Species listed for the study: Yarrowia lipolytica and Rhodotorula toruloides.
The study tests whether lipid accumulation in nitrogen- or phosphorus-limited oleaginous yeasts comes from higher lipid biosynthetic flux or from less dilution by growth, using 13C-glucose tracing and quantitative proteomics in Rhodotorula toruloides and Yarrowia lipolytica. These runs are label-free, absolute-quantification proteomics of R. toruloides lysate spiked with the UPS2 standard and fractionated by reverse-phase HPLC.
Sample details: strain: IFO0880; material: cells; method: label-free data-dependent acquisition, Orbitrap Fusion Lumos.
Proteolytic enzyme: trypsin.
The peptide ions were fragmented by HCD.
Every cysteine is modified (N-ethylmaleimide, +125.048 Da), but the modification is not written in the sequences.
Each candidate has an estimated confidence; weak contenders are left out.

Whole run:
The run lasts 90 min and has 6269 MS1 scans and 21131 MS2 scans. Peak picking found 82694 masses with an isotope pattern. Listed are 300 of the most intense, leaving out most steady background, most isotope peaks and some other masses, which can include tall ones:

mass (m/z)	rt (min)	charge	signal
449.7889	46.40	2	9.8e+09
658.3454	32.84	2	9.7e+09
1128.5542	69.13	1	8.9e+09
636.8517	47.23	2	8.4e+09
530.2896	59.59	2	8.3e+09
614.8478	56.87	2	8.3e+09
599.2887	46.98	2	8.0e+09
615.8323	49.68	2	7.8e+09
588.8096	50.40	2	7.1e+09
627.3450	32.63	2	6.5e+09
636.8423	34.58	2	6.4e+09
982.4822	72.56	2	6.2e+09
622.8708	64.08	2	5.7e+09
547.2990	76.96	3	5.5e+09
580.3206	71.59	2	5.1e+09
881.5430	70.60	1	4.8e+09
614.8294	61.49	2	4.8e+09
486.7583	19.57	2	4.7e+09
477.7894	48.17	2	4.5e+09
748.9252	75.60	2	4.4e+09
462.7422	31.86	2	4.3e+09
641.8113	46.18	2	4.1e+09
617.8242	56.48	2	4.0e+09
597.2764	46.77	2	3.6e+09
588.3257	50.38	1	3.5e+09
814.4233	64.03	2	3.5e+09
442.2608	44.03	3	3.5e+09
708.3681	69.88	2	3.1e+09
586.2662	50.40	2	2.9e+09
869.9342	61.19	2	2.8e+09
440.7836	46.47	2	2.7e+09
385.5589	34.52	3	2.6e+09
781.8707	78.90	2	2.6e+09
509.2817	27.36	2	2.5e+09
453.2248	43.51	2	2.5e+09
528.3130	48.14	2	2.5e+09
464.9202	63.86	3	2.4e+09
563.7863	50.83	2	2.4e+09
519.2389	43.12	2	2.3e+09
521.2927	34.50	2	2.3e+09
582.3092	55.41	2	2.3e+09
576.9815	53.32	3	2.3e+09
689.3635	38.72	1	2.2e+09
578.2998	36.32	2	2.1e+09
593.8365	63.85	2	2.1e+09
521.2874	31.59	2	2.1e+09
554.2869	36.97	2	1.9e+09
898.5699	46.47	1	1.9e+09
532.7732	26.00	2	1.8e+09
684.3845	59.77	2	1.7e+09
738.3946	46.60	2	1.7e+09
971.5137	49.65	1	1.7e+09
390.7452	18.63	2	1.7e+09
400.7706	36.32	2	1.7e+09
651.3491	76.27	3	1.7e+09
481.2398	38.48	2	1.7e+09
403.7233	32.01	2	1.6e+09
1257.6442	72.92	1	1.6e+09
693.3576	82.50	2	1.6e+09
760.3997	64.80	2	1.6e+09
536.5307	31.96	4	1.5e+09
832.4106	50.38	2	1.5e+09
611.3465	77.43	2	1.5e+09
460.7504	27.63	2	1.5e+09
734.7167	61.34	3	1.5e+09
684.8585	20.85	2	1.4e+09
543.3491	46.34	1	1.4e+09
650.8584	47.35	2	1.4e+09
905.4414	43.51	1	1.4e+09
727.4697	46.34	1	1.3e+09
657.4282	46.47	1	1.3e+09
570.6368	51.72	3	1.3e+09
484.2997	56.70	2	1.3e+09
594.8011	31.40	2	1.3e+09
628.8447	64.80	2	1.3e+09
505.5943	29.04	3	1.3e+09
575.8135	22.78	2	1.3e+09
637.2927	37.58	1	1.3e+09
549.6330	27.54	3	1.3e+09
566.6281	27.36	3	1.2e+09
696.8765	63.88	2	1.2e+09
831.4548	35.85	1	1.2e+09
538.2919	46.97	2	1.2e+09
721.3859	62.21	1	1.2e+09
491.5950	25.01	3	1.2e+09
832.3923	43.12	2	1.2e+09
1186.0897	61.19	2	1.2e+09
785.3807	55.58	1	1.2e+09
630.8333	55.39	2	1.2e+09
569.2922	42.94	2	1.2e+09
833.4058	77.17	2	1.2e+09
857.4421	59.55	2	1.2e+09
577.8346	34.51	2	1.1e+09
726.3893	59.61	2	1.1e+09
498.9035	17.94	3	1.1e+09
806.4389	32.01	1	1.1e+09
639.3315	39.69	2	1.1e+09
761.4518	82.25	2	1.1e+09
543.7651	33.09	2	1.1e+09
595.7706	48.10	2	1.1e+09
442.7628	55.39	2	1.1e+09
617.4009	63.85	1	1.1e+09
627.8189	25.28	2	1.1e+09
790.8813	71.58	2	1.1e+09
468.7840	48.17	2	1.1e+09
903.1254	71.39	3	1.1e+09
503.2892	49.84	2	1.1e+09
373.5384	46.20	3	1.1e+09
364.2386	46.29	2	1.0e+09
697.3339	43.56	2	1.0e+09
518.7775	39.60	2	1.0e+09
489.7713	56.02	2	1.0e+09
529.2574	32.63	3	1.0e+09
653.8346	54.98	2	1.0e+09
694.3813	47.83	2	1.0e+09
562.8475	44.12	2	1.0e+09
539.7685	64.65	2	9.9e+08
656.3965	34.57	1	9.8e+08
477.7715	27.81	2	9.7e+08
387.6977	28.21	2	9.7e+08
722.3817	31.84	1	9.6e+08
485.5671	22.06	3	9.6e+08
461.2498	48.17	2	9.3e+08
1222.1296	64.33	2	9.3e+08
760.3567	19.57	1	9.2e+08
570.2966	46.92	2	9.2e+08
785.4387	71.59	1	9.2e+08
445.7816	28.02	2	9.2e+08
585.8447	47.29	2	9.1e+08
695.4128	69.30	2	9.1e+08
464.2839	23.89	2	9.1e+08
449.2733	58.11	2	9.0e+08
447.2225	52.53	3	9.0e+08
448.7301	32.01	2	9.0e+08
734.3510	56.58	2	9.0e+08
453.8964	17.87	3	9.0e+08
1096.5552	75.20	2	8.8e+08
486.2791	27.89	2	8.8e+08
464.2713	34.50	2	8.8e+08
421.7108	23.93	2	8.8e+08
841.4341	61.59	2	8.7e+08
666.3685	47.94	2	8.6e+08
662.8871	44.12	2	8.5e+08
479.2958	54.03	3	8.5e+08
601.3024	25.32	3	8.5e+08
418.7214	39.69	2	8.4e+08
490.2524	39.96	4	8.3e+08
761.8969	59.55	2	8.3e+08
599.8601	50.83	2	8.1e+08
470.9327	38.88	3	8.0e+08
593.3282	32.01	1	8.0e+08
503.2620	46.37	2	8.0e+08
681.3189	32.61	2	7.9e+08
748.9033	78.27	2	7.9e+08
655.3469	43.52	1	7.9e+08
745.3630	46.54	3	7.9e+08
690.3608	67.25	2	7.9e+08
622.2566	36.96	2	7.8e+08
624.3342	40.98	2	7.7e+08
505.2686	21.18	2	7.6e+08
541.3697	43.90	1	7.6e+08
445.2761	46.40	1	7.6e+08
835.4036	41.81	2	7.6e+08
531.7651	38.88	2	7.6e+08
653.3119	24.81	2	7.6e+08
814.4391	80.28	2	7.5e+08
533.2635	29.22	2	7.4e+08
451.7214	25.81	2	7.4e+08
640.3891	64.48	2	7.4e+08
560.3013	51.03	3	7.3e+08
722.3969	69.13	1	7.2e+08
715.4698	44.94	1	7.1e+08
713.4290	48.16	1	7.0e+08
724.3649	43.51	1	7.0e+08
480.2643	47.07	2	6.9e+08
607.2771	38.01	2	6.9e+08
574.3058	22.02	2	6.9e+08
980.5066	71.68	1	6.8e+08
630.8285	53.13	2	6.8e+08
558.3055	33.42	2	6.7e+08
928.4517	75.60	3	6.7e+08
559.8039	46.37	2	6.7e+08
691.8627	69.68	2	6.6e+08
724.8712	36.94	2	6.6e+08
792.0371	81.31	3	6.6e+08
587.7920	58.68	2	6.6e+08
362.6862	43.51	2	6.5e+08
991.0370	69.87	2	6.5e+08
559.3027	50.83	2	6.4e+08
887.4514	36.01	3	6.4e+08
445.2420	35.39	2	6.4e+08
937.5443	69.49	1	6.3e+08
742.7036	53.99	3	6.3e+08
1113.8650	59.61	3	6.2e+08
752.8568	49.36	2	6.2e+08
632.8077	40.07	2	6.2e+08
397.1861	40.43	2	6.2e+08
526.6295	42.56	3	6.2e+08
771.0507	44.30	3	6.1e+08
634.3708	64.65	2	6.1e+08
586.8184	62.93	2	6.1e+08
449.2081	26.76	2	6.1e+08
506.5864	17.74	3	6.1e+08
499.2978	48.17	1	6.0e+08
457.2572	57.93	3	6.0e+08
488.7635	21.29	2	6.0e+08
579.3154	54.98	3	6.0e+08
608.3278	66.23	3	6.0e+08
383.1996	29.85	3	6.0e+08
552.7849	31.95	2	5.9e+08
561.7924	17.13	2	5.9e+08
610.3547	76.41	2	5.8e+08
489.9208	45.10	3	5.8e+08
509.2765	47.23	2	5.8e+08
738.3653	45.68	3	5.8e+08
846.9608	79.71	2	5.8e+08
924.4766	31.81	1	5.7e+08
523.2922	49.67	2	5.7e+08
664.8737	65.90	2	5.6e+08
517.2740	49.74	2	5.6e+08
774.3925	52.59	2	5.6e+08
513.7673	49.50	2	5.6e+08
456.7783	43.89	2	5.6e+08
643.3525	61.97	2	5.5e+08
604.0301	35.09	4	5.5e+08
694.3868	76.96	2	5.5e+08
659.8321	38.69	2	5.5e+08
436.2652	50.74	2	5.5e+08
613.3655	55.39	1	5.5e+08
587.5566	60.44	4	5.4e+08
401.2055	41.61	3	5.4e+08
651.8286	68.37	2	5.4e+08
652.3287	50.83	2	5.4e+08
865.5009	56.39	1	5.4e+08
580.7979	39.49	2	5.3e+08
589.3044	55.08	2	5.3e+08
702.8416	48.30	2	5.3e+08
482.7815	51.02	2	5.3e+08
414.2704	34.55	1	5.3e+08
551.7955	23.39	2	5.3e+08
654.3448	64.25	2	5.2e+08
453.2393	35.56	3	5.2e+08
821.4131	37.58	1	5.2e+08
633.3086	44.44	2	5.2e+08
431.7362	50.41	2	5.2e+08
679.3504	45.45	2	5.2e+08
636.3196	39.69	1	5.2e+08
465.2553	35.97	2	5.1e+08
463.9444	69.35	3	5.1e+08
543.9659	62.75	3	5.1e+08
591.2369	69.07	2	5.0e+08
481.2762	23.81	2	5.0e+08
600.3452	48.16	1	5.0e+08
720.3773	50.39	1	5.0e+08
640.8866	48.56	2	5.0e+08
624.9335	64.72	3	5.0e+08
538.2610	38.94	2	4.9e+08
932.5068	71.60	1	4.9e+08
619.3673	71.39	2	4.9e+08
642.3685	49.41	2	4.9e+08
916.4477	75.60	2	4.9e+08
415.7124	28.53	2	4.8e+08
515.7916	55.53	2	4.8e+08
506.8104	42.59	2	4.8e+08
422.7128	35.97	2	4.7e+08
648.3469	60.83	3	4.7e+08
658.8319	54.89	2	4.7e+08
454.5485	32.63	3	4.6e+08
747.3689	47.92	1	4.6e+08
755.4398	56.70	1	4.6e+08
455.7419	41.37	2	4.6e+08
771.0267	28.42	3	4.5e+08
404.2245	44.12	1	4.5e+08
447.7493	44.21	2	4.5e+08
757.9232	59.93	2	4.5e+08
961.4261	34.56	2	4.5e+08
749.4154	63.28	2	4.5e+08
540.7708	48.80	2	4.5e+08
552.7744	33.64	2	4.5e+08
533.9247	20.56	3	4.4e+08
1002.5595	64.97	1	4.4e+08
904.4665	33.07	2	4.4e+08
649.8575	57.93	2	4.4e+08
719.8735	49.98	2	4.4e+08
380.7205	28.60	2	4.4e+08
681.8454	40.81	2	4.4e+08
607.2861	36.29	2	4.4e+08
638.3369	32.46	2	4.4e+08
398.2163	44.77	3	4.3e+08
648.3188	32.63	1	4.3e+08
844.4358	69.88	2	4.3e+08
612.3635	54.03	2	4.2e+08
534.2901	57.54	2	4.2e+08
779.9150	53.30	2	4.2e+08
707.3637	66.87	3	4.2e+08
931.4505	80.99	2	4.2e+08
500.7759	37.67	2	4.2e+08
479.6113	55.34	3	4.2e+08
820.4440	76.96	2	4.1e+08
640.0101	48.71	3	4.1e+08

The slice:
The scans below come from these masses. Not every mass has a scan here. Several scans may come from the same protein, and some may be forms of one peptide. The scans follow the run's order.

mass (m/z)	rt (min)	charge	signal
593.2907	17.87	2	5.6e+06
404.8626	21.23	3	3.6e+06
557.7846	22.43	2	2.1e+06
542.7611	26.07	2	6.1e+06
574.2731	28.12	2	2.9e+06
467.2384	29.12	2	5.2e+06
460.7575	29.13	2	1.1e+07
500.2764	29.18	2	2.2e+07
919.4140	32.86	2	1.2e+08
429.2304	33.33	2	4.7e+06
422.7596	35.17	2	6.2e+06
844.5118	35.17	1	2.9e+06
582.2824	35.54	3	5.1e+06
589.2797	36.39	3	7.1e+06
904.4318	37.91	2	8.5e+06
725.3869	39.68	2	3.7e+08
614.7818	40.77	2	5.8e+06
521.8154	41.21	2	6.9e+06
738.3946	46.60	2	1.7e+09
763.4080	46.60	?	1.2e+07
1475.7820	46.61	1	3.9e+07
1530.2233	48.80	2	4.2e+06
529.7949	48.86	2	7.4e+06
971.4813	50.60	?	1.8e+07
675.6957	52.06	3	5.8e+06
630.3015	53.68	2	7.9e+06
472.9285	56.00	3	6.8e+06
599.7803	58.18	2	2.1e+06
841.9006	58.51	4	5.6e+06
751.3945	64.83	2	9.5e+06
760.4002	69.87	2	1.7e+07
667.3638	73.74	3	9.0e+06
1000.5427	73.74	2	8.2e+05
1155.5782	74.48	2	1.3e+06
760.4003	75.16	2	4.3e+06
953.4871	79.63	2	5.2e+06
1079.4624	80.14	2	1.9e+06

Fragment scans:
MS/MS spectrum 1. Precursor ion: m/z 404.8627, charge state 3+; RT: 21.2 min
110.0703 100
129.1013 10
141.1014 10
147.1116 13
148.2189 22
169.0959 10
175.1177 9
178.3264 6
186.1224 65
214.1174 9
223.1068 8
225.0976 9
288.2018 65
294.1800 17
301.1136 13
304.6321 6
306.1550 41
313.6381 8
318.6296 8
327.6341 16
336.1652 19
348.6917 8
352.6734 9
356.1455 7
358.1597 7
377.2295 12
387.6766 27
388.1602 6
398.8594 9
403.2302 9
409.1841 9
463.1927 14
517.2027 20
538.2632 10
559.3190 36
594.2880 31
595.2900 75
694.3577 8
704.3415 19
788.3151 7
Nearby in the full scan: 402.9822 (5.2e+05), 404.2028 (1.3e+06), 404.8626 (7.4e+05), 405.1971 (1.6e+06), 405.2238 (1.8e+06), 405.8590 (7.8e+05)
Possible sequences: {"HSYEHGVDLR": "confident, 99%"}
Peak annotations: y1 +R (175.1177); y2 +L (288.2018); y3 +D (403.2302); y5 +GV (559.3190); y6++ +H (348.6917); y9++ +SYE (538.2632); b2 +HS (225.0976); b3 +Y (388.1602); b4 +E (517.2027); b5++ +H (327.6341); b6++ +G (356.1455); b8++ +VD (463.1927); b5-H2O++ (318.6296); precursor-H2O+++ (398.8594); int HGVD (409.1841); Imm-H (110.0703)

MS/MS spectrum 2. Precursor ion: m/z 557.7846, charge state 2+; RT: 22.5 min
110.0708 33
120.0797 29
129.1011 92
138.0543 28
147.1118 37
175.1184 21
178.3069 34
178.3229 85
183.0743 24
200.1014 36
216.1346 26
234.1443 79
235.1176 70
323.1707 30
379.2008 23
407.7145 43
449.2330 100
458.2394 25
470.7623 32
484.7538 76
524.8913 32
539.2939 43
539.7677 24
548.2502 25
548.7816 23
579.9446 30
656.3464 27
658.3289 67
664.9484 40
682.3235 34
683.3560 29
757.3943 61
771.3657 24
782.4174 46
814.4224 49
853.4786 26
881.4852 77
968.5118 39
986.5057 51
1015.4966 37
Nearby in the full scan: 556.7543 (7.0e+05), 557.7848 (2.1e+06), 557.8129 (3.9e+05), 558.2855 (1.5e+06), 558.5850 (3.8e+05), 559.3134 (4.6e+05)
Possible sequences: unknown

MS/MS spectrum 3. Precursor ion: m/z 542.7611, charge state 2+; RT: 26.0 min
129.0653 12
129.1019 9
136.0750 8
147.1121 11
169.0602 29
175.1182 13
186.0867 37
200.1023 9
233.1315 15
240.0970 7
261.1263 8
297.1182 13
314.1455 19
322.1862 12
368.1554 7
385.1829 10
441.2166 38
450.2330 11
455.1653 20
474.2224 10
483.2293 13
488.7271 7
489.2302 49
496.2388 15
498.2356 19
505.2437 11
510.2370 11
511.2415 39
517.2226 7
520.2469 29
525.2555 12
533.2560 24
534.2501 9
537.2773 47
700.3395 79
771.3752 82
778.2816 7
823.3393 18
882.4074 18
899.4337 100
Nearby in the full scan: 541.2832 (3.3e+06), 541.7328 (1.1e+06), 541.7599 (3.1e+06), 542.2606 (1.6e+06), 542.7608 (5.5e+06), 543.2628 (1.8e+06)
Possible sequences: {"GQQAYSQFR": "confident, 99%"}
Peak annotations: y1 +R (175.1182); y2 +F (322.1862); y4 +SQ (537.2773); y5 +Y (700.3395); y6 +A (771.3752); y7 +Q (899.4337); b2 +GQ (186.0867); b3 +Q (314.1455); b4 +A (385.1829); y4-NH3 (520.2469); y7-NH3 (882.4074); y7-H2O++ (441.2166); y8-H2O++ (505.2437); b2-NH3 (169.0602); b3-NH3 (297.1182); b4-NH3 (368.1554); precursor-NH3++ (534.2501); int QA (200.1023); Imm-Y (136.0750)

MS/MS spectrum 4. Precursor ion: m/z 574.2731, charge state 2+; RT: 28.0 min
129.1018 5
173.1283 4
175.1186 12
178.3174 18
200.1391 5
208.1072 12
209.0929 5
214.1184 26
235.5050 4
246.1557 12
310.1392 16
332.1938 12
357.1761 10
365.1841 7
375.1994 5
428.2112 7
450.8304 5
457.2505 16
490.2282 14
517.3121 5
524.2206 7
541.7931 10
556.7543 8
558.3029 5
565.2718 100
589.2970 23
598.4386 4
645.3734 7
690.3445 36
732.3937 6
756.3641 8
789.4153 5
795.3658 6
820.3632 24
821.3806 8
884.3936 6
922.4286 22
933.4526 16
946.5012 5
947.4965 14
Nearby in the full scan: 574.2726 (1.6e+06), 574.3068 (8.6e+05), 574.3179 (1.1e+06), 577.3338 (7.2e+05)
Possible sequences: {"QPTMTVDEAR": "confident, 99%"}
Peak annotations: y1 +R (175.1186); y2 +A (246.1557); y3 +E (375.1994); y4 +D (490.2282); y5 +V (589.2970); y6 +T (690.3445); y7 +M (821.3806); y8 +T (922.4286); b2-H2O (208.1072); b2-NH3 (209.0929); b3-NH3 (310.1392); b8-H2O (884.3936); precursor-H2O++ (565.2718)

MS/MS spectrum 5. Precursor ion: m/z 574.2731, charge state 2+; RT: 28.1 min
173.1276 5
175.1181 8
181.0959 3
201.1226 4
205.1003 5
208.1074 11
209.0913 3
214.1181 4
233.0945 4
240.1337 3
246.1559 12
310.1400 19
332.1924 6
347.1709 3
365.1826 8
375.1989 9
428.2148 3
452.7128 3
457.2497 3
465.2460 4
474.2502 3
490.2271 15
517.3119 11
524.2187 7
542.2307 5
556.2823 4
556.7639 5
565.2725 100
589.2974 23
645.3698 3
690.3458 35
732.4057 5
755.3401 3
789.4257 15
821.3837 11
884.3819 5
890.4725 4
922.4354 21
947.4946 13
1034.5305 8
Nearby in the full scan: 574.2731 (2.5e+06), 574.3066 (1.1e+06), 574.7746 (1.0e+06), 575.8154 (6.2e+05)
Same precursor as scan 4 and at about the same time. The peaks in common include scan 4's y1, y2, y3, y4, y5, y6, y7 and y8.
Possible sequences: {"QPTMTVDEAR": "confident, 99%"}
Peak annotations: y1 +R (175.1181); y2 +A (246.1559); y3 +E (375.1989); y4 +D (490.2271); y5 +V (589.2974); y6 +T (690.3458); y7 +M (821.3837); y8 +T (922.4354); y8-H2O++ (452.7128); b2-H2O (208.1074); b2-NH3 (209.0913); b3-NH3 (310.1400); b5-NH3 (542.2307); b7-H2O (755.3401); b8-H2O (884.3819); precursor-H2O++ (565.2725); int TM-CO (205.1003); int TM (233.0945)
Likely co-fragmented peptide: LSGTGSQGATIR (2+, m/z 574.31): b2 (201.1226); y5 (517.3119); y6 (645.3698); y7 (732.4057); y8 (789.4257); y9 (890.4725); y10 (947.4946); y11 (1034.5305)

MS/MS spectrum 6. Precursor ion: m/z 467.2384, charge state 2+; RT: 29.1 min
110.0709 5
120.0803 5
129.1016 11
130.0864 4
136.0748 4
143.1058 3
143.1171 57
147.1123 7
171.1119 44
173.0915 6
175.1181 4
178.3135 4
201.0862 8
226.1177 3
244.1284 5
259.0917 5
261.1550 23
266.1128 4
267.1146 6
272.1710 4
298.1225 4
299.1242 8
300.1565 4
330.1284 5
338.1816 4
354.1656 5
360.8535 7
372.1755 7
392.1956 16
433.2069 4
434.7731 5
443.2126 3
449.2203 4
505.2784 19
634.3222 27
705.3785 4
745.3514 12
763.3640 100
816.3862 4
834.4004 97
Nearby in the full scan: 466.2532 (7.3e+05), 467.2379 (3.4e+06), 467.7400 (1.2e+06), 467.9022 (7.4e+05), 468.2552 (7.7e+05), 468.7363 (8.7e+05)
Possible sequences: {"VAEELMNK": "confident, 99%"}
Peak annotations: y1 +K (147.1123); y2 +N (261.1550); y3 +M (392.1956); y4 +L (505.2784); y5 +E (634.3222); y6 +E (763.3640); y7 +A (834.4004); b2 +VA (171.1119); b3 +E (300.1565); y1-H2O (129.1016); y1-NH3 (130.0864); y2-NH3 (244.1284); y6-H2O (745.3514); y7-H2O (816.3862); a2 (143.1171); int AE-CO (173.0915); int AE (201.0862); int EE (259.0917); int AEE (330.1284); int EEL-H2O (354.1656); int EEL (372.1755); int AEEL (443.2126)

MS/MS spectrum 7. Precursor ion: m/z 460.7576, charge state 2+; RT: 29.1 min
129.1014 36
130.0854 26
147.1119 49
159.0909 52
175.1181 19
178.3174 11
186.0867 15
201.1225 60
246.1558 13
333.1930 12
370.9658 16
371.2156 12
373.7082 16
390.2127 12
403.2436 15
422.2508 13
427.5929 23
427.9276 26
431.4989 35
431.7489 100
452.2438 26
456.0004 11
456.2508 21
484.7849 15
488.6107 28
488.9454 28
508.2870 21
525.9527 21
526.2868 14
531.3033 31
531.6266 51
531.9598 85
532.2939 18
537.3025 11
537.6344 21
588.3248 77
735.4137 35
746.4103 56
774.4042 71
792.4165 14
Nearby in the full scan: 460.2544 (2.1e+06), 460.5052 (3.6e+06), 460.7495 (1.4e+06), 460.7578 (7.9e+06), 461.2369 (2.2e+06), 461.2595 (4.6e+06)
Possible sequences: {"RFVQGWK": "possible, 55%", "something unlisted": "possible, 45%"}
Peak annotations: y1 +K (147.1119); y2 +W (333.1930); y3 +G (390.2127); b3 +RFV (403.2436); b4 +Q (531.3033); b5 +G (588.3248); b6 +W (774.4042); y1-H2O (129.1014); y1-NH3 (130.0854); a6 (746.4103); precursor-NH3++ (452.2438); Imm-W (159.0909)

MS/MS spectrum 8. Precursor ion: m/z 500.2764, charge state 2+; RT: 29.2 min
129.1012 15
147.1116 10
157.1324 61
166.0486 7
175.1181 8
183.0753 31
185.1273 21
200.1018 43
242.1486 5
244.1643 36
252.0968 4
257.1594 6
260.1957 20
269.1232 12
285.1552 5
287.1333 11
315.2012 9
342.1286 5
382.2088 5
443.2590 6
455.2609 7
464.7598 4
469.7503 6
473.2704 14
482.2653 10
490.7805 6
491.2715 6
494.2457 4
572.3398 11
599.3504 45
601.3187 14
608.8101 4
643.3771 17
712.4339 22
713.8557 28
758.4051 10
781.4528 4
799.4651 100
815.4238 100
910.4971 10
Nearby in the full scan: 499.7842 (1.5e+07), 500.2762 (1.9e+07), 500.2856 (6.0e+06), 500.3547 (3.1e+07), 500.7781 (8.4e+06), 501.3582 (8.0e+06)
Possible sequences: {"ALGDAVTQPK": "confident, 99%"}
Peak annotations: y1 +K (147.1116); y2 +P (244.1643); y4 +TQ (473.2704); y5 +V (572.3398); y6 +A (643.3771); y7 +D (758.4051); y8 +G (815.4238); y9++ +L (464.7598); b2 +AL (185.1273); b3 +G (242.1486); y1-H2O (129.1012); y4-H2O (455.2609); y9-H2O (910.4971); a2 (157.1324); precursor-H2O++ (491.2715)

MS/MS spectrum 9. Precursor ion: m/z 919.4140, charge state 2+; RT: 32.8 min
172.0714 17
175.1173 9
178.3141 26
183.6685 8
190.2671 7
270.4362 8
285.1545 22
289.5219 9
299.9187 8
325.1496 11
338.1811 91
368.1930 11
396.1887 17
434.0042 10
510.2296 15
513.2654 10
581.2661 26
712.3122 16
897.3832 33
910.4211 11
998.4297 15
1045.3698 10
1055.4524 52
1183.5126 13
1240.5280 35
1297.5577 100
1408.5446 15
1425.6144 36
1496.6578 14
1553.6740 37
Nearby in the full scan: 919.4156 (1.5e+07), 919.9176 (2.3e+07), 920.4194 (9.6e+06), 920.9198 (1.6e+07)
Possible sequences: {"NGLGAQGGQGTGQMAGDYR": "confident, 99%"}
Peak annotations: y1 +R (175.1173); y2 +Y (338.1811); y4 +GD (510.2296); y5 +A (581.2661); y6 +M (712.3122); y8 +GQ (897.3832); y9 +T (998.4297); y10 +G (1055.4524); y11 +Q (1183.5126); y12 +G (1240.5280); y13 +G (1297.5577); y14 +Q (1425.6144); y15 +A (1496.6578); y16 +G (1553.6740); b2 +NG (172.0714); b3 +L (285.1545); b4-NH3 (325.1496); b5-NH3 (396.1887)

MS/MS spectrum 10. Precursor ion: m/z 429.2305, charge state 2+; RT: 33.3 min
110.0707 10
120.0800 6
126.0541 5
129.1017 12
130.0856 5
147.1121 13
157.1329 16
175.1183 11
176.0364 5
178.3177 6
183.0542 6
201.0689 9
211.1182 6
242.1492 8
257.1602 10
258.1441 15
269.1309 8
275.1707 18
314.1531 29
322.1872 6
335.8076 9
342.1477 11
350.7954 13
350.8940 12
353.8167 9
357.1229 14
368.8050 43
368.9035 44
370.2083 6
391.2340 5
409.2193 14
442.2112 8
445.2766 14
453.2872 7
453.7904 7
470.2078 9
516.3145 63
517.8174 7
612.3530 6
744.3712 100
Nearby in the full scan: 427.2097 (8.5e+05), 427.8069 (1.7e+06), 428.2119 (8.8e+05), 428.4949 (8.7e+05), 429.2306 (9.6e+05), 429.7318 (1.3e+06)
Possible sequences: {"ICAGIQK": "confident, 99%"}
Peak annotations: y1 +K (147.1121); y2 +Q (275.1707); y4 +GI (445.2766); y5 +A (516.3145); y6 +C (744.3712); b2 +IC (342.1477); b4 +AG (470.2078); y1-H2O (129.1017); y1-NH3 (130.0856); y2-H2O (257.1602); y2-NH3 (258.1441); a2 (314.1531); a4 (442.2112); int IQ (242.1492); int CAG (357.1229); int AGIQ (370.2083)

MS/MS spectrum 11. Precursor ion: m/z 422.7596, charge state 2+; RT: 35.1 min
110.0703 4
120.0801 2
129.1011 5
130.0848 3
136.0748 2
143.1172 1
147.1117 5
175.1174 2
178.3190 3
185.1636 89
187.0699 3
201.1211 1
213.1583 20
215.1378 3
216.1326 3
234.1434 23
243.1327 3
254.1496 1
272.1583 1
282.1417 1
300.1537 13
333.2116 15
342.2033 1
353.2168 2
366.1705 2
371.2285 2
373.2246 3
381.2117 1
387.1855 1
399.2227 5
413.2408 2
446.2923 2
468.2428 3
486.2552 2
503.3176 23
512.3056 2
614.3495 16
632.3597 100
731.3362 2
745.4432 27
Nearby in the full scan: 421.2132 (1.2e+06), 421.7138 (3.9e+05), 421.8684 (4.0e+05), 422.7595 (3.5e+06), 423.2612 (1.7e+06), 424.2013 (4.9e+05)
Possible sequences: {"VIEGIVSK": "confident, 99%"}
Peak annotations: y1 +K (147.1117); y2 +S (234.1434); y3 +V (333.2116); y4 +I (446.2923); y5 +G (503.3176); y6 +E (632.3597); y7 +I (745.4432); y7++ (373.2246); b2 +VI (213.1583); b3 +E (342.2033); b4 +G (399.2227); b5 +I (512.3056); y1-H2O (129.1011); y1-NH3 (130.0848); y2-H2O (216.1326); y4-NH3++ (215.1378); y6-H2O (614.3495); b4-H2O (381.2117); a2 (185.1636); a4 (371.2285); int EG (187.0699); int IE (243.1327); int IEG-H2O (282.1417); int IEG (300.1537); int IEGI (413.2408)

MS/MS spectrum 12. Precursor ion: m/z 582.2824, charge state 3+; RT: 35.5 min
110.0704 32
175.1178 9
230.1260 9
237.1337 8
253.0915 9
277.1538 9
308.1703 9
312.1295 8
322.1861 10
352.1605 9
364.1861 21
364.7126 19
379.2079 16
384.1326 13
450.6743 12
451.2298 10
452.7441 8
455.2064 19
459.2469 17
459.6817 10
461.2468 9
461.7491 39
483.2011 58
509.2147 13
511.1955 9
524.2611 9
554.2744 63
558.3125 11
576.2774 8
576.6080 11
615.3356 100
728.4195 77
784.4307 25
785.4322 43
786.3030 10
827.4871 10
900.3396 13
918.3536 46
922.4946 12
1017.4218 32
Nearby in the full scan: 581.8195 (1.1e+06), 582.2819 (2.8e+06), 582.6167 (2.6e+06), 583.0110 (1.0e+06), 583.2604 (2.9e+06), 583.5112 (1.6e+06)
Possible sequences: {"SSHSGSSSSNVIGVHFR": "confident, 99%"}
Peak annotations: y1 +R (175.1178); y2 +F (322.1861); y3 +H (459.2469); y3++ (230.1260); y4 +V (558.3125); y5 +G (615.3356); y5++ (308.1703); y6 +I (728.4195); y6++ (364.7126); y7 +V (827.4871); y15+++ (524.2611); b3 +SSH (312.1295); b10 (918.3536); b10++ (459.6817); b11 +V (1017.4218); b11++ (509.2147); b9-H2O (786.3030); b10-H2O (900.3396); b10-H2O++ (450.6743); precursor-H2O+++ (576.2774); precursor-NH3+++ (576.6080); int VH (237.1337); Imm-H (110.0704)

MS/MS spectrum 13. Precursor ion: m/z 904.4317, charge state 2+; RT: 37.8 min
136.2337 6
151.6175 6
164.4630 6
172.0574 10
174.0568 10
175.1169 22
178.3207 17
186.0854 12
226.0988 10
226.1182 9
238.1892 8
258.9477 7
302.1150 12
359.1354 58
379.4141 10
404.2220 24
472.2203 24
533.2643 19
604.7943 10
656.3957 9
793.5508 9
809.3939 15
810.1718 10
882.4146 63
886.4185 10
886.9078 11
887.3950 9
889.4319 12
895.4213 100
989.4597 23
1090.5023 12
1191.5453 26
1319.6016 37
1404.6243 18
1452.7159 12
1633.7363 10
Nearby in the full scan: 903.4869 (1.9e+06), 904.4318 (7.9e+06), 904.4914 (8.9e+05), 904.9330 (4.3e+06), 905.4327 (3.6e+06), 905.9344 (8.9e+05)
Possible sequences: {"(+42.01)-MQGIQTTTSEREQTR": "confident, 98%"}
Peak annotations: y1 +R (175.1169); y3 +QT (404.2220); y4 +E (533.2643); y10++ (604.7943); b1 +(+42.01)-M (174.0568); b2 +Q (302.1150); b3 +G (359.1354); b4 +I (472.2203); b12 (1404.6243); b14 +QT (1633.7363); y8-NH3 (989.4597); y9-NH3 (1090.5023); y10-NH3 (1191.5453); y11-NH3 (1319.6016); y14-NH3++ (809.3939); precursor-H2O++ (895.4213); int QG (186.0854)

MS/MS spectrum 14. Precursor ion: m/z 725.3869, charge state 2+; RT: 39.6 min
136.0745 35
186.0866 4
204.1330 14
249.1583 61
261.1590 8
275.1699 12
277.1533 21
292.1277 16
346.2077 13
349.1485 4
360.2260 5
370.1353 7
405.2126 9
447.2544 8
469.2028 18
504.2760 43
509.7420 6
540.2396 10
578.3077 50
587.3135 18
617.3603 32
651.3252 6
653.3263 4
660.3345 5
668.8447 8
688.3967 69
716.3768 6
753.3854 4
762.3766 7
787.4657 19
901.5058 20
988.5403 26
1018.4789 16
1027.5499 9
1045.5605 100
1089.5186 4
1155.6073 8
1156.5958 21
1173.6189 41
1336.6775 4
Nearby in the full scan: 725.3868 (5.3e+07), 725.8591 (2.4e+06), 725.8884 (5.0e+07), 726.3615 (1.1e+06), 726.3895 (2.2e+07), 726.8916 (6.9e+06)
Possible sequences: unidentified

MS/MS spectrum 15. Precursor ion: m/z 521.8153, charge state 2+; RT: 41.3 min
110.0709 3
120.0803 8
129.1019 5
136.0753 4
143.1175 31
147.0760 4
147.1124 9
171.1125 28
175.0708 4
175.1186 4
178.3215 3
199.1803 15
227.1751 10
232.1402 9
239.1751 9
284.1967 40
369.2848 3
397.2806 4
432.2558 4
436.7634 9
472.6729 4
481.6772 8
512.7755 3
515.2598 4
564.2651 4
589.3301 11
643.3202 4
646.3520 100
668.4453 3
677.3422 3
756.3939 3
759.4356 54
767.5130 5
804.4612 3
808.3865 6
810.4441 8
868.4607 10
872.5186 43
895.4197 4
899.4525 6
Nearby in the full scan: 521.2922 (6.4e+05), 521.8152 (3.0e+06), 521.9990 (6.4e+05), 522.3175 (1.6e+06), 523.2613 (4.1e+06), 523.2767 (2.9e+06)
Possible sequences: {"AVLLGGQASVK": "confident, 99%"}
Peak annotations: y1 +K (147.1124); y6 (589.3301); y7 +G (646.3520); y8 +L (759.4356); y9 +L (872.5186); y9++ (436.7634); b2 +AV (171.1125); b3 +L (284.1967); b4 +L (397.2806); y1-H2O (129.1019); a2 (143.1175); a4 (369.2848); int LL-CO (199.1803); int LL (227.1751)

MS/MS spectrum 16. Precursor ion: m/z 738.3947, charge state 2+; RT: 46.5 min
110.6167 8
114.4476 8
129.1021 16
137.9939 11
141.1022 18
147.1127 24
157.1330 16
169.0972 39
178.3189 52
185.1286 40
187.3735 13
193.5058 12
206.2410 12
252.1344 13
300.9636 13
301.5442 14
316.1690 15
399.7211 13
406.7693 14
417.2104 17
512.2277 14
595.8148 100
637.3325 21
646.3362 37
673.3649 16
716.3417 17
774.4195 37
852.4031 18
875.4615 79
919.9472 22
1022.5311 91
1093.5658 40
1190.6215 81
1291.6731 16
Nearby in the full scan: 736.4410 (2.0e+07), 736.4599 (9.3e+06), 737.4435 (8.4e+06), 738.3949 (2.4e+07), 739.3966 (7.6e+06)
Possible sequences: {"LATPAFTTQNAGGVK": "confident, 99%"}
Peak annotations: y1 +K (147.1127); y7 (673.3649); y8 +T (774.4195); y9 +T (875.4615); y10 +F (1022.5311); y11 +A (1093.5658); y12 +P (1190.6215); y12++ (595.8148); y13 +T (1291.6731); y13++ (646.3362); b2 +LA (185.1286); y1-H2O (129.1021); y13-H2O++ (637.3325); a2 (157.1330); int PA-CO (141.1022); int PA (169.0972); int PAF (316.1690)

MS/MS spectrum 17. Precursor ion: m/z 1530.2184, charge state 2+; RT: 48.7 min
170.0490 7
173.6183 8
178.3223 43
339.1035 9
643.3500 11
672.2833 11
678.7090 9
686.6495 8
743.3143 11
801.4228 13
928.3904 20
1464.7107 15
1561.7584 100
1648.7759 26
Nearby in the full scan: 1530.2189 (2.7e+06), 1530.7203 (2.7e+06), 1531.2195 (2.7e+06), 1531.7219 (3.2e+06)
Possible sequences: {"(+42.01)-SDPSTAAANANGAAVASPPPPQEDGTPVAGSGR": "probable, 90%"}
Peak annotations: y7 (643.3500); y9 +GT (801.4228); y15 (1464.7107); y16 +P (1561.7584); y17 +S (1648.7759); b7 (672.2833); b8 +A (743.3143); b10 +NA (928.3904)

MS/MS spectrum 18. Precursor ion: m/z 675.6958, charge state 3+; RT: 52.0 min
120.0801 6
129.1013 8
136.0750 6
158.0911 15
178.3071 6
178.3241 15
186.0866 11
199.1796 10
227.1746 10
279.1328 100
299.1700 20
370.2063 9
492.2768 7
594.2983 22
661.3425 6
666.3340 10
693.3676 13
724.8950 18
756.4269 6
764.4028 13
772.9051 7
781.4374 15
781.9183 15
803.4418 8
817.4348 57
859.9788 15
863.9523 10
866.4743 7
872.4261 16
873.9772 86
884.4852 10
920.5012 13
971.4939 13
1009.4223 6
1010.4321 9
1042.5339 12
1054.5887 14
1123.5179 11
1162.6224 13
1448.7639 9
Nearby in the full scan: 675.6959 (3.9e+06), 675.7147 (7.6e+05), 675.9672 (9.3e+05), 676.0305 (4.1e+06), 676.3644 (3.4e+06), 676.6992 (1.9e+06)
Possible sequences: {"NALASKPTTVAVGNTHALPY": "confident, 99%"}
Peak annotations: y2 +PY (279.1328); y8 (872.4261); y9 +V (971.4939); y10 +A (1042.5339); y17++ (863.9523); y18++ +L (920.5012); b2 +NA (186.0866); b3 +L (299.1700); b4 +A (370.2063); b9 (884.4852); b10++ +V (492.2768); b11 +A (1054.5887); b16++ (781.9183); b17++ +A (817.4348); b18++ +L (873.9772); b9-H2O (866.4743); b16-H2O++ (772.9051); a2 (158.0911); Imm-Y (136.0750)

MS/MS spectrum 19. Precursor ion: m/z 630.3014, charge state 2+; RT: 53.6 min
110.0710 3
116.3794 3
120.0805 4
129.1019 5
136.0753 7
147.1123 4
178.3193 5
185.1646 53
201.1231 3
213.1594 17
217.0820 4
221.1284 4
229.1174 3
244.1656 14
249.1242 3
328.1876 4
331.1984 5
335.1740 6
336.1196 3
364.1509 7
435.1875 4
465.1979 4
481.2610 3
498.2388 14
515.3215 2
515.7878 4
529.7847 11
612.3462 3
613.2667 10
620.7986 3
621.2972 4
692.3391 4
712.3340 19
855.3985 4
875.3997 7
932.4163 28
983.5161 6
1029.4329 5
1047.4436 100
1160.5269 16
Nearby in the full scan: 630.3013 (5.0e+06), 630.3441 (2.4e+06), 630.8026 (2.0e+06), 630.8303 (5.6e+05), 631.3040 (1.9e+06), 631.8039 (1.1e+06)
Possible sequences: {"VLDGYVDYGMK": "confident, 99%"}
Peak annotations: y1 +K (147.1123); y3 +GM (335.1740); y4 +Y (498.2388); y5 +D (613.2667); y6 +V (712.3340); y7 +Y (875.3997); y8 +G (932.4163); y9 +D (1047.4436); y10 +L (1160.5269); b2 +VL (213.1594); b3 +D (328.1876); y1-H2O (129.1019); y9-H2O (1029.4329); a2 (185.1646); precursor-H2O++ (621.2972); int LD-CO (201.1231); int LD (229.1174); int DGY (336.1196); int DGYV (435.1875); Imm-Y (136.0753)

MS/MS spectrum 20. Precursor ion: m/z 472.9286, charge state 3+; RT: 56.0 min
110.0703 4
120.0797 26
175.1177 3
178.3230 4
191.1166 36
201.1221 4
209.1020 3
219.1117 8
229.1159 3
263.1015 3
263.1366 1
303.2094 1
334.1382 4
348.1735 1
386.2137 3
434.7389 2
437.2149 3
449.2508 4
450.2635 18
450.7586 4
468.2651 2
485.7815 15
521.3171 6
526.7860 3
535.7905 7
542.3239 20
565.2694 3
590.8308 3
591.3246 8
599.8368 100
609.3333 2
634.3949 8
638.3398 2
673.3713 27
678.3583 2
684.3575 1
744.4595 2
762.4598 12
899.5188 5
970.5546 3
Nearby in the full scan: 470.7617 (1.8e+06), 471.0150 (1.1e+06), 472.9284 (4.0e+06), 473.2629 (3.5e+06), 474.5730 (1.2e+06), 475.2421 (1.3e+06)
Possible sequences: {"AFDLAHQLAFRK": "confident, 99%"}
Peak annotations: y2 +RK (303.2094); y4 +AF (521.3171); y5 +L (634.3949); y6 +Q (762.4598); y7 +H (899.5188); y7++ (450.2635); y8 +A (970.5546); y8++ (485.7815); y9++ +L (542.3239); y10++ +D (599.8368); y11++ +F (673.3713); y11+++ (449.2508); b2 +AF (219.1117); b3 +D (334.1382); y10-H2O++ (590.8308); y10-NH3++ (591.3246); a2 (191.1166); int DL-CO (201.1221); int AH (209.1020); int DL (229.1159); int FD (263.1015); int DLAH (437.2149); Imm-H (110.0703); Imm-F (120.0797)

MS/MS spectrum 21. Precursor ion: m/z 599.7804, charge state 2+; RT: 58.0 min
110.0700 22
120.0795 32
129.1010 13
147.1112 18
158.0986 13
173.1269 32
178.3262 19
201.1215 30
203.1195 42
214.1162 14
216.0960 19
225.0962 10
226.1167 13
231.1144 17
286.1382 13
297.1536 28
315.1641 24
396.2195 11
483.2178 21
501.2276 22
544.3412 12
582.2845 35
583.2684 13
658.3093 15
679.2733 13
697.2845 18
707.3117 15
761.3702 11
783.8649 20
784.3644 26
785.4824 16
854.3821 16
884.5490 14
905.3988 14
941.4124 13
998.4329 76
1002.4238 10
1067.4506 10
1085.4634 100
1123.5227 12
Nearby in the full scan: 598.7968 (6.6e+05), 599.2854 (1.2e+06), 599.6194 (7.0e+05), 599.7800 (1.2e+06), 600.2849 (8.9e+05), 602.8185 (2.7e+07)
Possible sequences: {"ISGSFFCGQK": "confident, 99%"}
Peak annotations: y1 +K (147.1112); y5 (707.3117); y6 +F (854.3821); y7 +S (941.4124); y8 +G (998.4329); y9 +S (1085.4634); b2 +IS (201.1215); y1-H2O (129.1010); y3-NH3 (315.1641); y9-H2O (1067.4506); a2 (173.1269); Imm-F (120.0795)

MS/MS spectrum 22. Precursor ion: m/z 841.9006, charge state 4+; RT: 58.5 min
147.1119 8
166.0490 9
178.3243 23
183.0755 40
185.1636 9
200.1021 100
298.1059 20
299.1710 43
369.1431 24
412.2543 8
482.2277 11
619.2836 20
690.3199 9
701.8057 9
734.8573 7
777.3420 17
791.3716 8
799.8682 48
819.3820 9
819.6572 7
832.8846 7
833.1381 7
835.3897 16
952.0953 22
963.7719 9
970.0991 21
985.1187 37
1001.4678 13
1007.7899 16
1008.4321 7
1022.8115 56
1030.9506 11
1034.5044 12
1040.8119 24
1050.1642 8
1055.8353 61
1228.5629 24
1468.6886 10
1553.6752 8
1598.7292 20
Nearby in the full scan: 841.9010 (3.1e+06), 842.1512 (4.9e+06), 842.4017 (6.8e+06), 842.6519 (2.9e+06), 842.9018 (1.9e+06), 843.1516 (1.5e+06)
Possible sequences: unknown

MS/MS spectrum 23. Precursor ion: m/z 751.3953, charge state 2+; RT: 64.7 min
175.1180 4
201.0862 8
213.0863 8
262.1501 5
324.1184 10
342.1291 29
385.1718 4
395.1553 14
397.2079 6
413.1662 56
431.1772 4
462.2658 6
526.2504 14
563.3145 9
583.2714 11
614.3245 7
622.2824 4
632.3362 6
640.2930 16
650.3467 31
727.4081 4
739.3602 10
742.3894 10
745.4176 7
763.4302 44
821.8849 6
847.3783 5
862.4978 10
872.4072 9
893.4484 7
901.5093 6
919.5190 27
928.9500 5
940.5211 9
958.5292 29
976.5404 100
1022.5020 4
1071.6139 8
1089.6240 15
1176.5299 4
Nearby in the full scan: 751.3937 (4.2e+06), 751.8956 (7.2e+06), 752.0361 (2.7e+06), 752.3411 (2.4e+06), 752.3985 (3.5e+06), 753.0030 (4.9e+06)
Possible sequences: {"ET(-18.01)EALGGVLSTSLSR": "possible, 45%", "ETE(-18.01)ALGGVLSTSLSR": "unlikely, 25%", "E(-18.01)TEALGGVLSTSLSR": "unlikely, 20%"}
The peaks do not settle the modification site.
Peak annotations under the best match: y1 +R (175.1180); y2 +S (262.1501); y4 +SL (462.2658); y5 +T (563.3145); y6 +S (650.3467); y7 +L (763.4302); y8 +V (862.4978); y9 +G (919.5190); y10 +G (976.5404); y11 +L (1089.6240); b2 +ET(-18.01) (213.0863); b3 +E (342.1291); b4 +A (413.1662); b5 +L (526.2504); b6 +G (583.2714); b7 +G (640.2930); b8 +V (739.3602); y6-H2O (632.3362); y7-H2O (745.4176); y9-H2O (901.5093); y10-H2O (958.5292); y11-H2O (1071.6139); b3-H2O (324.1184); b4-H2O (395.1553); b7-H2O (622.2824); a4 (385.1718); precursor-H2O++ (742.3894); int EA (201.0862); int T(-18.01)EAL (397.2079)

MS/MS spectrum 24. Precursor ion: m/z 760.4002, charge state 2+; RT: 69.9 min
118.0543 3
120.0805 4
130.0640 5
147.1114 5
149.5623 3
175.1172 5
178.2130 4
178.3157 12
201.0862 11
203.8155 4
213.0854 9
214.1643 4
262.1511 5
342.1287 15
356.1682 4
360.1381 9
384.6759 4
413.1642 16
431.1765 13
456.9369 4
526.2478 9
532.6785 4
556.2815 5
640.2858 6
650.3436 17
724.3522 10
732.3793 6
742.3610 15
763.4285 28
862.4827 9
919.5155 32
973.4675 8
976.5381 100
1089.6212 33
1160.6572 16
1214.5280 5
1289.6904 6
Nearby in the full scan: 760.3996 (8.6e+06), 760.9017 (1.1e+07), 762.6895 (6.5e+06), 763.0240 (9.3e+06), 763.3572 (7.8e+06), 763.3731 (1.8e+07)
Possible sequences: {"ETEALGGVLSTSLSR": "confident, 99%"}
Peak annotations: y1 +R (175.1172); y2 +S (262.1511); y6 (650.3436); y7 +L (763.4285); y9 +GV (919.5155); y10 +G (976.5381); y11 +L (1089.6212); y12 +A (1160.6572); y13 +E (1289.6904); b3 +ETE (360.1381); b4 +A (431.1765); b2-H2O (213.0854); b3-H2O (342.1287); b4-H2O (413.1642); b5-H2O (526.2478); b7-H2O (640.2858); int EA (201.0862)

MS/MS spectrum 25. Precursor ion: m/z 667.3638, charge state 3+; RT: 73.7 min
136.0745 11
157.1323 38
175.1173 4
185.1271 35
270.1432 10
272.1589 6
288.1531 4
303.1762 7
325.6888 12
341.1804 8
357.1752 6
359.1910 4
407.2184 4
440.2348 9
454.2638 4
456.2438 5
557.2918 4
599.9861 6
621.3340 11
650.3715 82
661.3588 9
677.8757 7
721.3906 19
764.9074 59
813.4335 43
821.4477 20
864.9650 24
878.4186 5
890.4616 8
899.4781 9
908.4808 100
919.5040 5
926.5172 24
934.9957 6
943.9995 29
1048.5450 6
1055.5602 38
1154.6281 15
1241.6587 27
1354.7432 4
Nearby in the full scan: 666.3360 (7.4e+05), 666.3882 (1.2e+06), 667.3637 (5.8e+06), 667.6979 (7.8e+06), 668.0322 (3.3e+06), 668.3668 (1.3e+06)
Possible sequences: {"LASSLSSLSVELYPIHQR": "confident, 99%"}
Peak annotations: y1 +R (175.1173); y2 +Q (303.1762); y3 +H (440.2348); y5 +PI (650.3715); y5++ (325.6888); y6 +Y (813.4335); y6++ (407.2184); y7 +L (926.5172); y8 +E (1055.5602); y9 +V (1154.6281); y10 +S (1241.6587); y10++ (621.3340); y11 +L (1354.7432); y11++ (677.8757); y12++ +S (721.3906); y13++ +S (764.9074); y14++ +L (821.4477); y15++ +S (864.9650); y16++ +S (908.4808); y17++ +A (943.9995); b2 +LA (185.1271); b3 +S (272.1589); b4 +S (359.1910); y16-H2O++ (899.4781); y17-H2O++ (934.9957); b4-H2O (341.1804); b5-H2O (454.2638); a2 (157.1323); precursor-H2O+++ (661.3588); int SSL-H2O (270.1432); int SSL (288.1531); Imm-Y (136.0745)

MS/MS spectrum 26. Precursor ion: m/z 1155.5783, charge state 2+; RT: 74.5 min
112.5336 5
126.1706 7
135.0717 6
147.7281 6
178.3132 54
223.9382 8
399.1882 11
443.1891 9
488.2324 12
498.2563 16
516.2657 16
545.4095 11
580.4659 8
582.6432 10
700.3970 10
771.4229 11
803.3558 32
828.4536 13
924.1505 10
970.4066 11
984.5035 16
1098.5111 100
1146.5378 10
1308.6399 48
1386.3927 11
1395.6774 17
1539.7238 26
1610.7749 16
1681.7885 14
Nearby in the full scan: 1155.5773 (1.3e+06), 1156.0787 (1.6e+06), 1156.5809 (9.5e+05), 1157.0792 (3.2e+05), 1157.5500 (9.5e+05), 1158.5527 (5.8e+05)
Possible sequences: {"SDLTVIAAGSSPLPPTPMSPEDK": "probable, 90%"}
Peak annotations: y4 (488.2324); y7 +PMS (803.3558); y10 +PPT (1098.5111); y12 +PL (1308.6399); y13 +S (1395.6774); y15 +GS (1539.7238); y16 +A (1610.7749); y17 +A (1681.7885); b5 (516.2657); b7 +IA (700.3970); b8 +A (771.4229); b9 +G (828.4536); b4-H2O (399.1882); b5-H2O (498.2563); b11-H2O (984.5035)

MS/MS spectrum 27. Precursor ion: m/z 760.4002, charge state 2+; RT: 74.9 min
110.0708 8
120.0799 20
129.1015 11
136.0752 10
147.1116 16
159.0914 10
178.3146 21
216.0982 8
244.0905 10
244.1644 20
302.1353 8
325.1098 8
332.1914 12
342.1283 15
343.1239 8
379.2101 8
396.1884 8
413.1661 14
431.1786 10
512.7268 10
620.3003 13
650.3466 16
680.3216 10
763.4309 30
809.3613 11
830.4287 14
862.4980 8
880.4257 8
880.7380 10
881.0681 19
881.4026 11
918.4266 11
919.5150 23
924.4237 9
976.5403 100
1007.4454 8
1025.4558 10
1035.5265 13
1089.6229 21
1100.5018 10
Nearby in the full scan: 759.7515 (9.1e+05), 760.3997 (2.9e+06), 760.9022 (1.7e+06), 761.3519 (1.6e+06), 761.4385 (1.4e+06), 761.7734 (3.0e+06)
Same precursor as scan 24, but 5 min later. Shared peaks include that scan's b4, y6, y7, y9, y10 and y11.
Possible sequences: {"ETEALGGVLSTSLSR": "probable, 90%"}
Peak annotations: y6 (650.3466); y7 +L (763.4309); y8 +V (862.4980); y9 +G (919.5150); y10 +G (976.5403); y11 +L (1089.6229); b4 (431.1786); b3-H2O (342.1283); b4-H2O (413.1661); int TEA (302.1353)

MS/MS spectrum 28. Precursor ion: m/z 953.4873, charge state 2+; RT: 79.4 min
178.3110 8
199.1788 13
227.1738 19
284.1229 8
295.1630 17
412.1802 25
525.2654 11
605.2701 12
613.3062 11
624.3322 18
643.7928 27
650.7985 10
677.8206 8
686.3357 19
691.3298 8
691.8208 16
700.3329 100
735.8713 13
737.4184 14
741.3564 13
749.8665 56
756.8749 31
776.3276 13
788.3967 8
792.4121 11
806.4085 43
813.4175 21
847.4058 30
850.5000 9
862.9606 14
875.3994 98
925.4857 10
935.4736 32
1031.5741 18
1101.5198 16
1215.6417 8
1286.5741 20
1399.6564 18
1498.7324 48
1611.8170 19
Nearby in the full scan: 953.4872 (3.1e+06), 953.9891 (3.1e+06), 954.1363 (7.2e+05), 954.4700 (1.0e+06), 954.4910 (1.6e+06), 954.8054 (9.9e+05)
Possible sequences: {"FRDADGNVPEGQLVLLY": "confident, 99%"}
Peak annotations: y2 +LY (295.1630); y9 (1031.5741); b5 (605.2701); b7 +GN (776.3276); b8 +V (875.3994); b12 (1286.5741); b12++ (643.7928); b13 +L (1399.6564); b13++ (700.3329); b14 +V (1498.7324); b14++ (749.8665); b15 +L (1611.8170); b15++ (806.4085); b16++ +L (862.9606); b13-H2O++ (691.3298); b13-NH3++ (691.8208); b14-NH3++ (741.3564); a8 (847.4058); int LL-CO (199.1788); int LL (227.1738); int PEG (284.1229); int PEGQ (412.1802); int PEGQL (525.2654); int PEGQLV (624.3322)

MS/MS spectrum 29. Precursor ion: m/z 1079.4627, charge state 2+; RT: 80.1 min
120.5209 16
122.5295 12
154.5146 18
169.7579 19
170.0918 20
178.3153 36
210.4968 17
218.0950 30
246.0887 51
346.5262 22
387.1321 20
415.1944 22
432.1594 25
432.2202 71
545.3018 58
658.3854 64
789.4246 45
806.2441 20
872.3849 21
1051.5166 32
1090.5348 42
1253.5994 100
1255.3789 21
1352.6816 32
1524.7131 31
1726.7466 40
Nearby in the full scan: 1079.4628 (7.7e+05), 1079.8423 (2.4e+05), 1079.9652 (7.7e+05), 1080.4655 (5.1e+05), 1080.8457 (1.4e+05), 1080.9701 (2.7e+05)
Possible sequences: {"NMGESDDGVYDWMLLNNGK": "confident, 99%"}
Peak annotations: y4 (432.2202); y5 +L (545.3018); y6 +L (658.3854); y7 +M (789.4246); y9 +DW (1090.5348); y10 +Y (1253.5994); y11 +V (1352.6816); y13 +DG (1524.7131); y15 +SD (1726.7466); b2 +NM (246.0887); b4 +GE (432.1594); y4-NH3 (415.1944); a2 (218.0950)

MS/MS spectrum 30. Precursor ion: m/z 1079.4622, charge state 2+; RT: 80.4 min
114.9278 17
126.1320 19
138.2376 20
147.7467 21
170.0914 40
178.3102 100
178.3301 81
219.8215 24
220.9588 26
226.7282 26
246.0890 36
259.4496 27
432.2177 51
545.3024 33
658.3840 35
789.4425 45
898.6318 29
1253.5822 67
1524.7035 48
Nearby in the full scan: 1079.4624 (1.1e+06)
The same precursor as scan 29 and at about the same time. Recurring here: scan 29's b2, y4, y5, y6, y10 and y13.
Possible sequences: {"NMGESDDGVYDWMLLNNGK": "probable, 90%"}
Peak annotations: y4 (432.2177); y5 +L (545.3024); y6 +L (658.3840); y10 (1253.5822); y13 +DGV (1524.7035); b2 +NM (246.0890)

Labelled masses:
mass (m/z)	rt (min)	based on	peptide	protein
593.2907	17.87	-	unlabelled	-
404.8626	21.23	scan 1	HSYEHGVDLR	Putative Ser/Thr protein kinase (A0A0K3C8K2)
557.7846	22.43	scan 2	unlabelled	-
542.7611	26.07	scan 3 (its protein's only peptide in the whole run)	GQQAYSQFR	RHTO0S04e05006g1_1 (A0A061AQJ2) (rests on one peptide)
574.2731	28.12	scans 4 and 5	QPTMTVDEAR	Putative Ser/Thr protein kinase (A0A0K3C8K2)
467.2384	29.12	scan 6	VAEELMNK	Cytochrome b-c1 complex subunit 2, mitochondrial (A0A0K3CP13)
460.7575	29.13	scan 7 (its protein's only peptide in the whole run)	RFVQGWK (uncertain)	BY PROTMAP: gi|342319154|gb|EGU11104.1| RNA binding protein [Rhodotorula glutinis ATCC 204091] (A0A0K3CMB0), if the peptide is right (rests on one peptide)
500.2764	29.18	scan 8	ALGDAVTQPK	Cytochrome b-c1 complex subunit 2, mitochondrial (A0A0K3CP13)
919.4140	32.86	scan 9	NGLGAQGGQGTGQMAGDYR	non-specific serine/threonine protein kinase (A0A0K3CEC0)
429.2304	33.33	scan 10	ICAGIQK	Methionine aminopeptidase (A0A2T0A7N9)
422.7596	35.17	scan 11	VIEGIVSK	Methionine aminopeptidase (A0A2T0A7N9)
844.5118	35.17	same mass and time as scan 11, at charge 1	VIEGIVSK	Methionine aminopeptidase (A0A2T0A7N9)
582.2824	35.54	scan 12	SSHSGSSSSNVIGVHFR	non-specific serine/threonine protein kinase (A0A0K3CEC0)
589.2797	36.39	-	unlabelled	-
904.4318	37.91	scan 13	(+42.01)-MQGIQTTTSEREQTR	RuvB-like helicase 2 (A0A511K9I9)
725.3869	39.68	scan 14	unlabelled	-
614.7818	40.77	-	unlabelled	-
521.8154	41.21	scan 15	AVLLGGQASVK	Cytochrome b-c1 complex subunit 2, mitochondrial (A0A0K3CP13)
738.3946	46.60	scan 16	LATPAFTTQNAGGVK	Cytochrome b-c1 complex subunit 2, mitochondrial (A0A0K3CP13)
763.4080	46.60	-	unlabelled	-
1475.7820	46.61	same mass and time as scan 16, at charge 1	LATPAFTTQNAGGVK	Cytochrome b-c1 complex subunit 2, mitochondrial (A0A0K3CP13)
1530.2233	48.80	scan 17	(+42.01)-SDPSTAAANANGAAVASPPPPQEDGTPVAGSGR	Methionine aminopeptidase (A0A2T0A7N9)
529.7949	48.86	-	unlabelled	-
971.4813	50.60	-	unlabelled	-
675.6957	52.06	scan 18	NALASKPTTVAVGNTHALPY	a variant or close relative of Cytochrome b-c1 complex subunit 2, mitochondrial (A0A0K3CP13)
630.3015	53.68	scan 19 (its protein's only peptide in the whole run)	VLDGYVDYGMK	Alpha/beta hydrolase family-domain containing protein (A0A0K3CGB7) (rests on one peptide)
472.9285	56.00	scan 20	AFDLAHQLAFRK	Cytochrome b-c1 complex subunit 2, mitochondrial (A0A0K3CP13)
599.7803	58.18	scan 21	ISGSFFCGQK	Methionine aminopeptidase (A0A2T0A7N9)
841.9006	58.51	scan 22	unlabelled	-
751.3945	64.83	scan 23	ET(-18.01)EALGGVLSTSLSR (site uncertain)	Cytochrome b-c1 complex subunit 2, mitochondrial (A0A0K3CP13)
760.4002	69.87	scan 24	ETEALGGVLSTSLSR	Cytochrome b-c1 complex subunit 2, mitochondrial (A0A0K3CP13)
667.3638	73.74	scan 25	LASSLSSLSVELYPIHQR	RHTO0S04e08196g1_1 (A0A061AQ72)
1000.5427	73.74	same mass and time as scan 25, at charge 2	LASSLSSLSVELYPIHQR	RHTO0S04e08196g1_1 (A0A061AQ72)
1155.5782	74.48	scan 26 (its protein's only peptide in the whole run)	SDLTVIAAGSSPLPPTPMSPEDK	Zn(2)-C6 fungal-type domain-containing protein (A0A2T0A504) (rests on one peptide)
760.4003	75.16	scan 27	ETEALGGVLSTSLSR	Cytochrome b-c1 complex subunit 2, mitochondrial (A0A0K3CP13)
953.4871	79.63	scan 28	FRDADGNVPEGQLVLLY	RHTO0S04e08196g1_1 (A0A061AQ72)
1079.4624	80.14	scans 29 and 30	NMGESDDGVYDWMLLNNGK	non-specific serine/threonine protein kinase (A0A0K3CEC0)

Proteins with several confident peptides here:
- Scans 1, 4 and 5: 2 peptides of Putative Ser/Thr protein kinase (FGENESH: predicted gene_1.661, A0A0K3C8K2). These scans cover residues 463-472 and 892-901 of its 1393 residues.
- Scans 6, 8, 15, 16, 18, 20, 23, 24 and 27: 7 peptides of Cytochrome b-c1 complex subunit 2, mitochondrial (FGENESH: predicted gene_17.68, A0A0K3CP13) or of its close relatives.
- Scans 9, 12, 29 and 30: 3 peptides of non-specific serine/threonine protein kinase (FGENESH: predicted gene_7.315, A0A0K3CEC0). These scans cover residues 10-26, 297-315 and 470-488 of its 514 residues.
- Scans 10, 11, 17 and 21: 4 peptides of Methionine aminopeptidase (AAT19DRAFT_15609, A0A2T0A7N9). These scans cover residues 2-34, 57-66, 313-320 and 368-374 of its 437 residues.
- Scans 25 and 28: 2 peptides of RHTO0S04e08196g1_1 (RHTO0S_04e08196g, A0A061AQ72). These scans cover residues 184-201 and 341-357 of its 461 residues.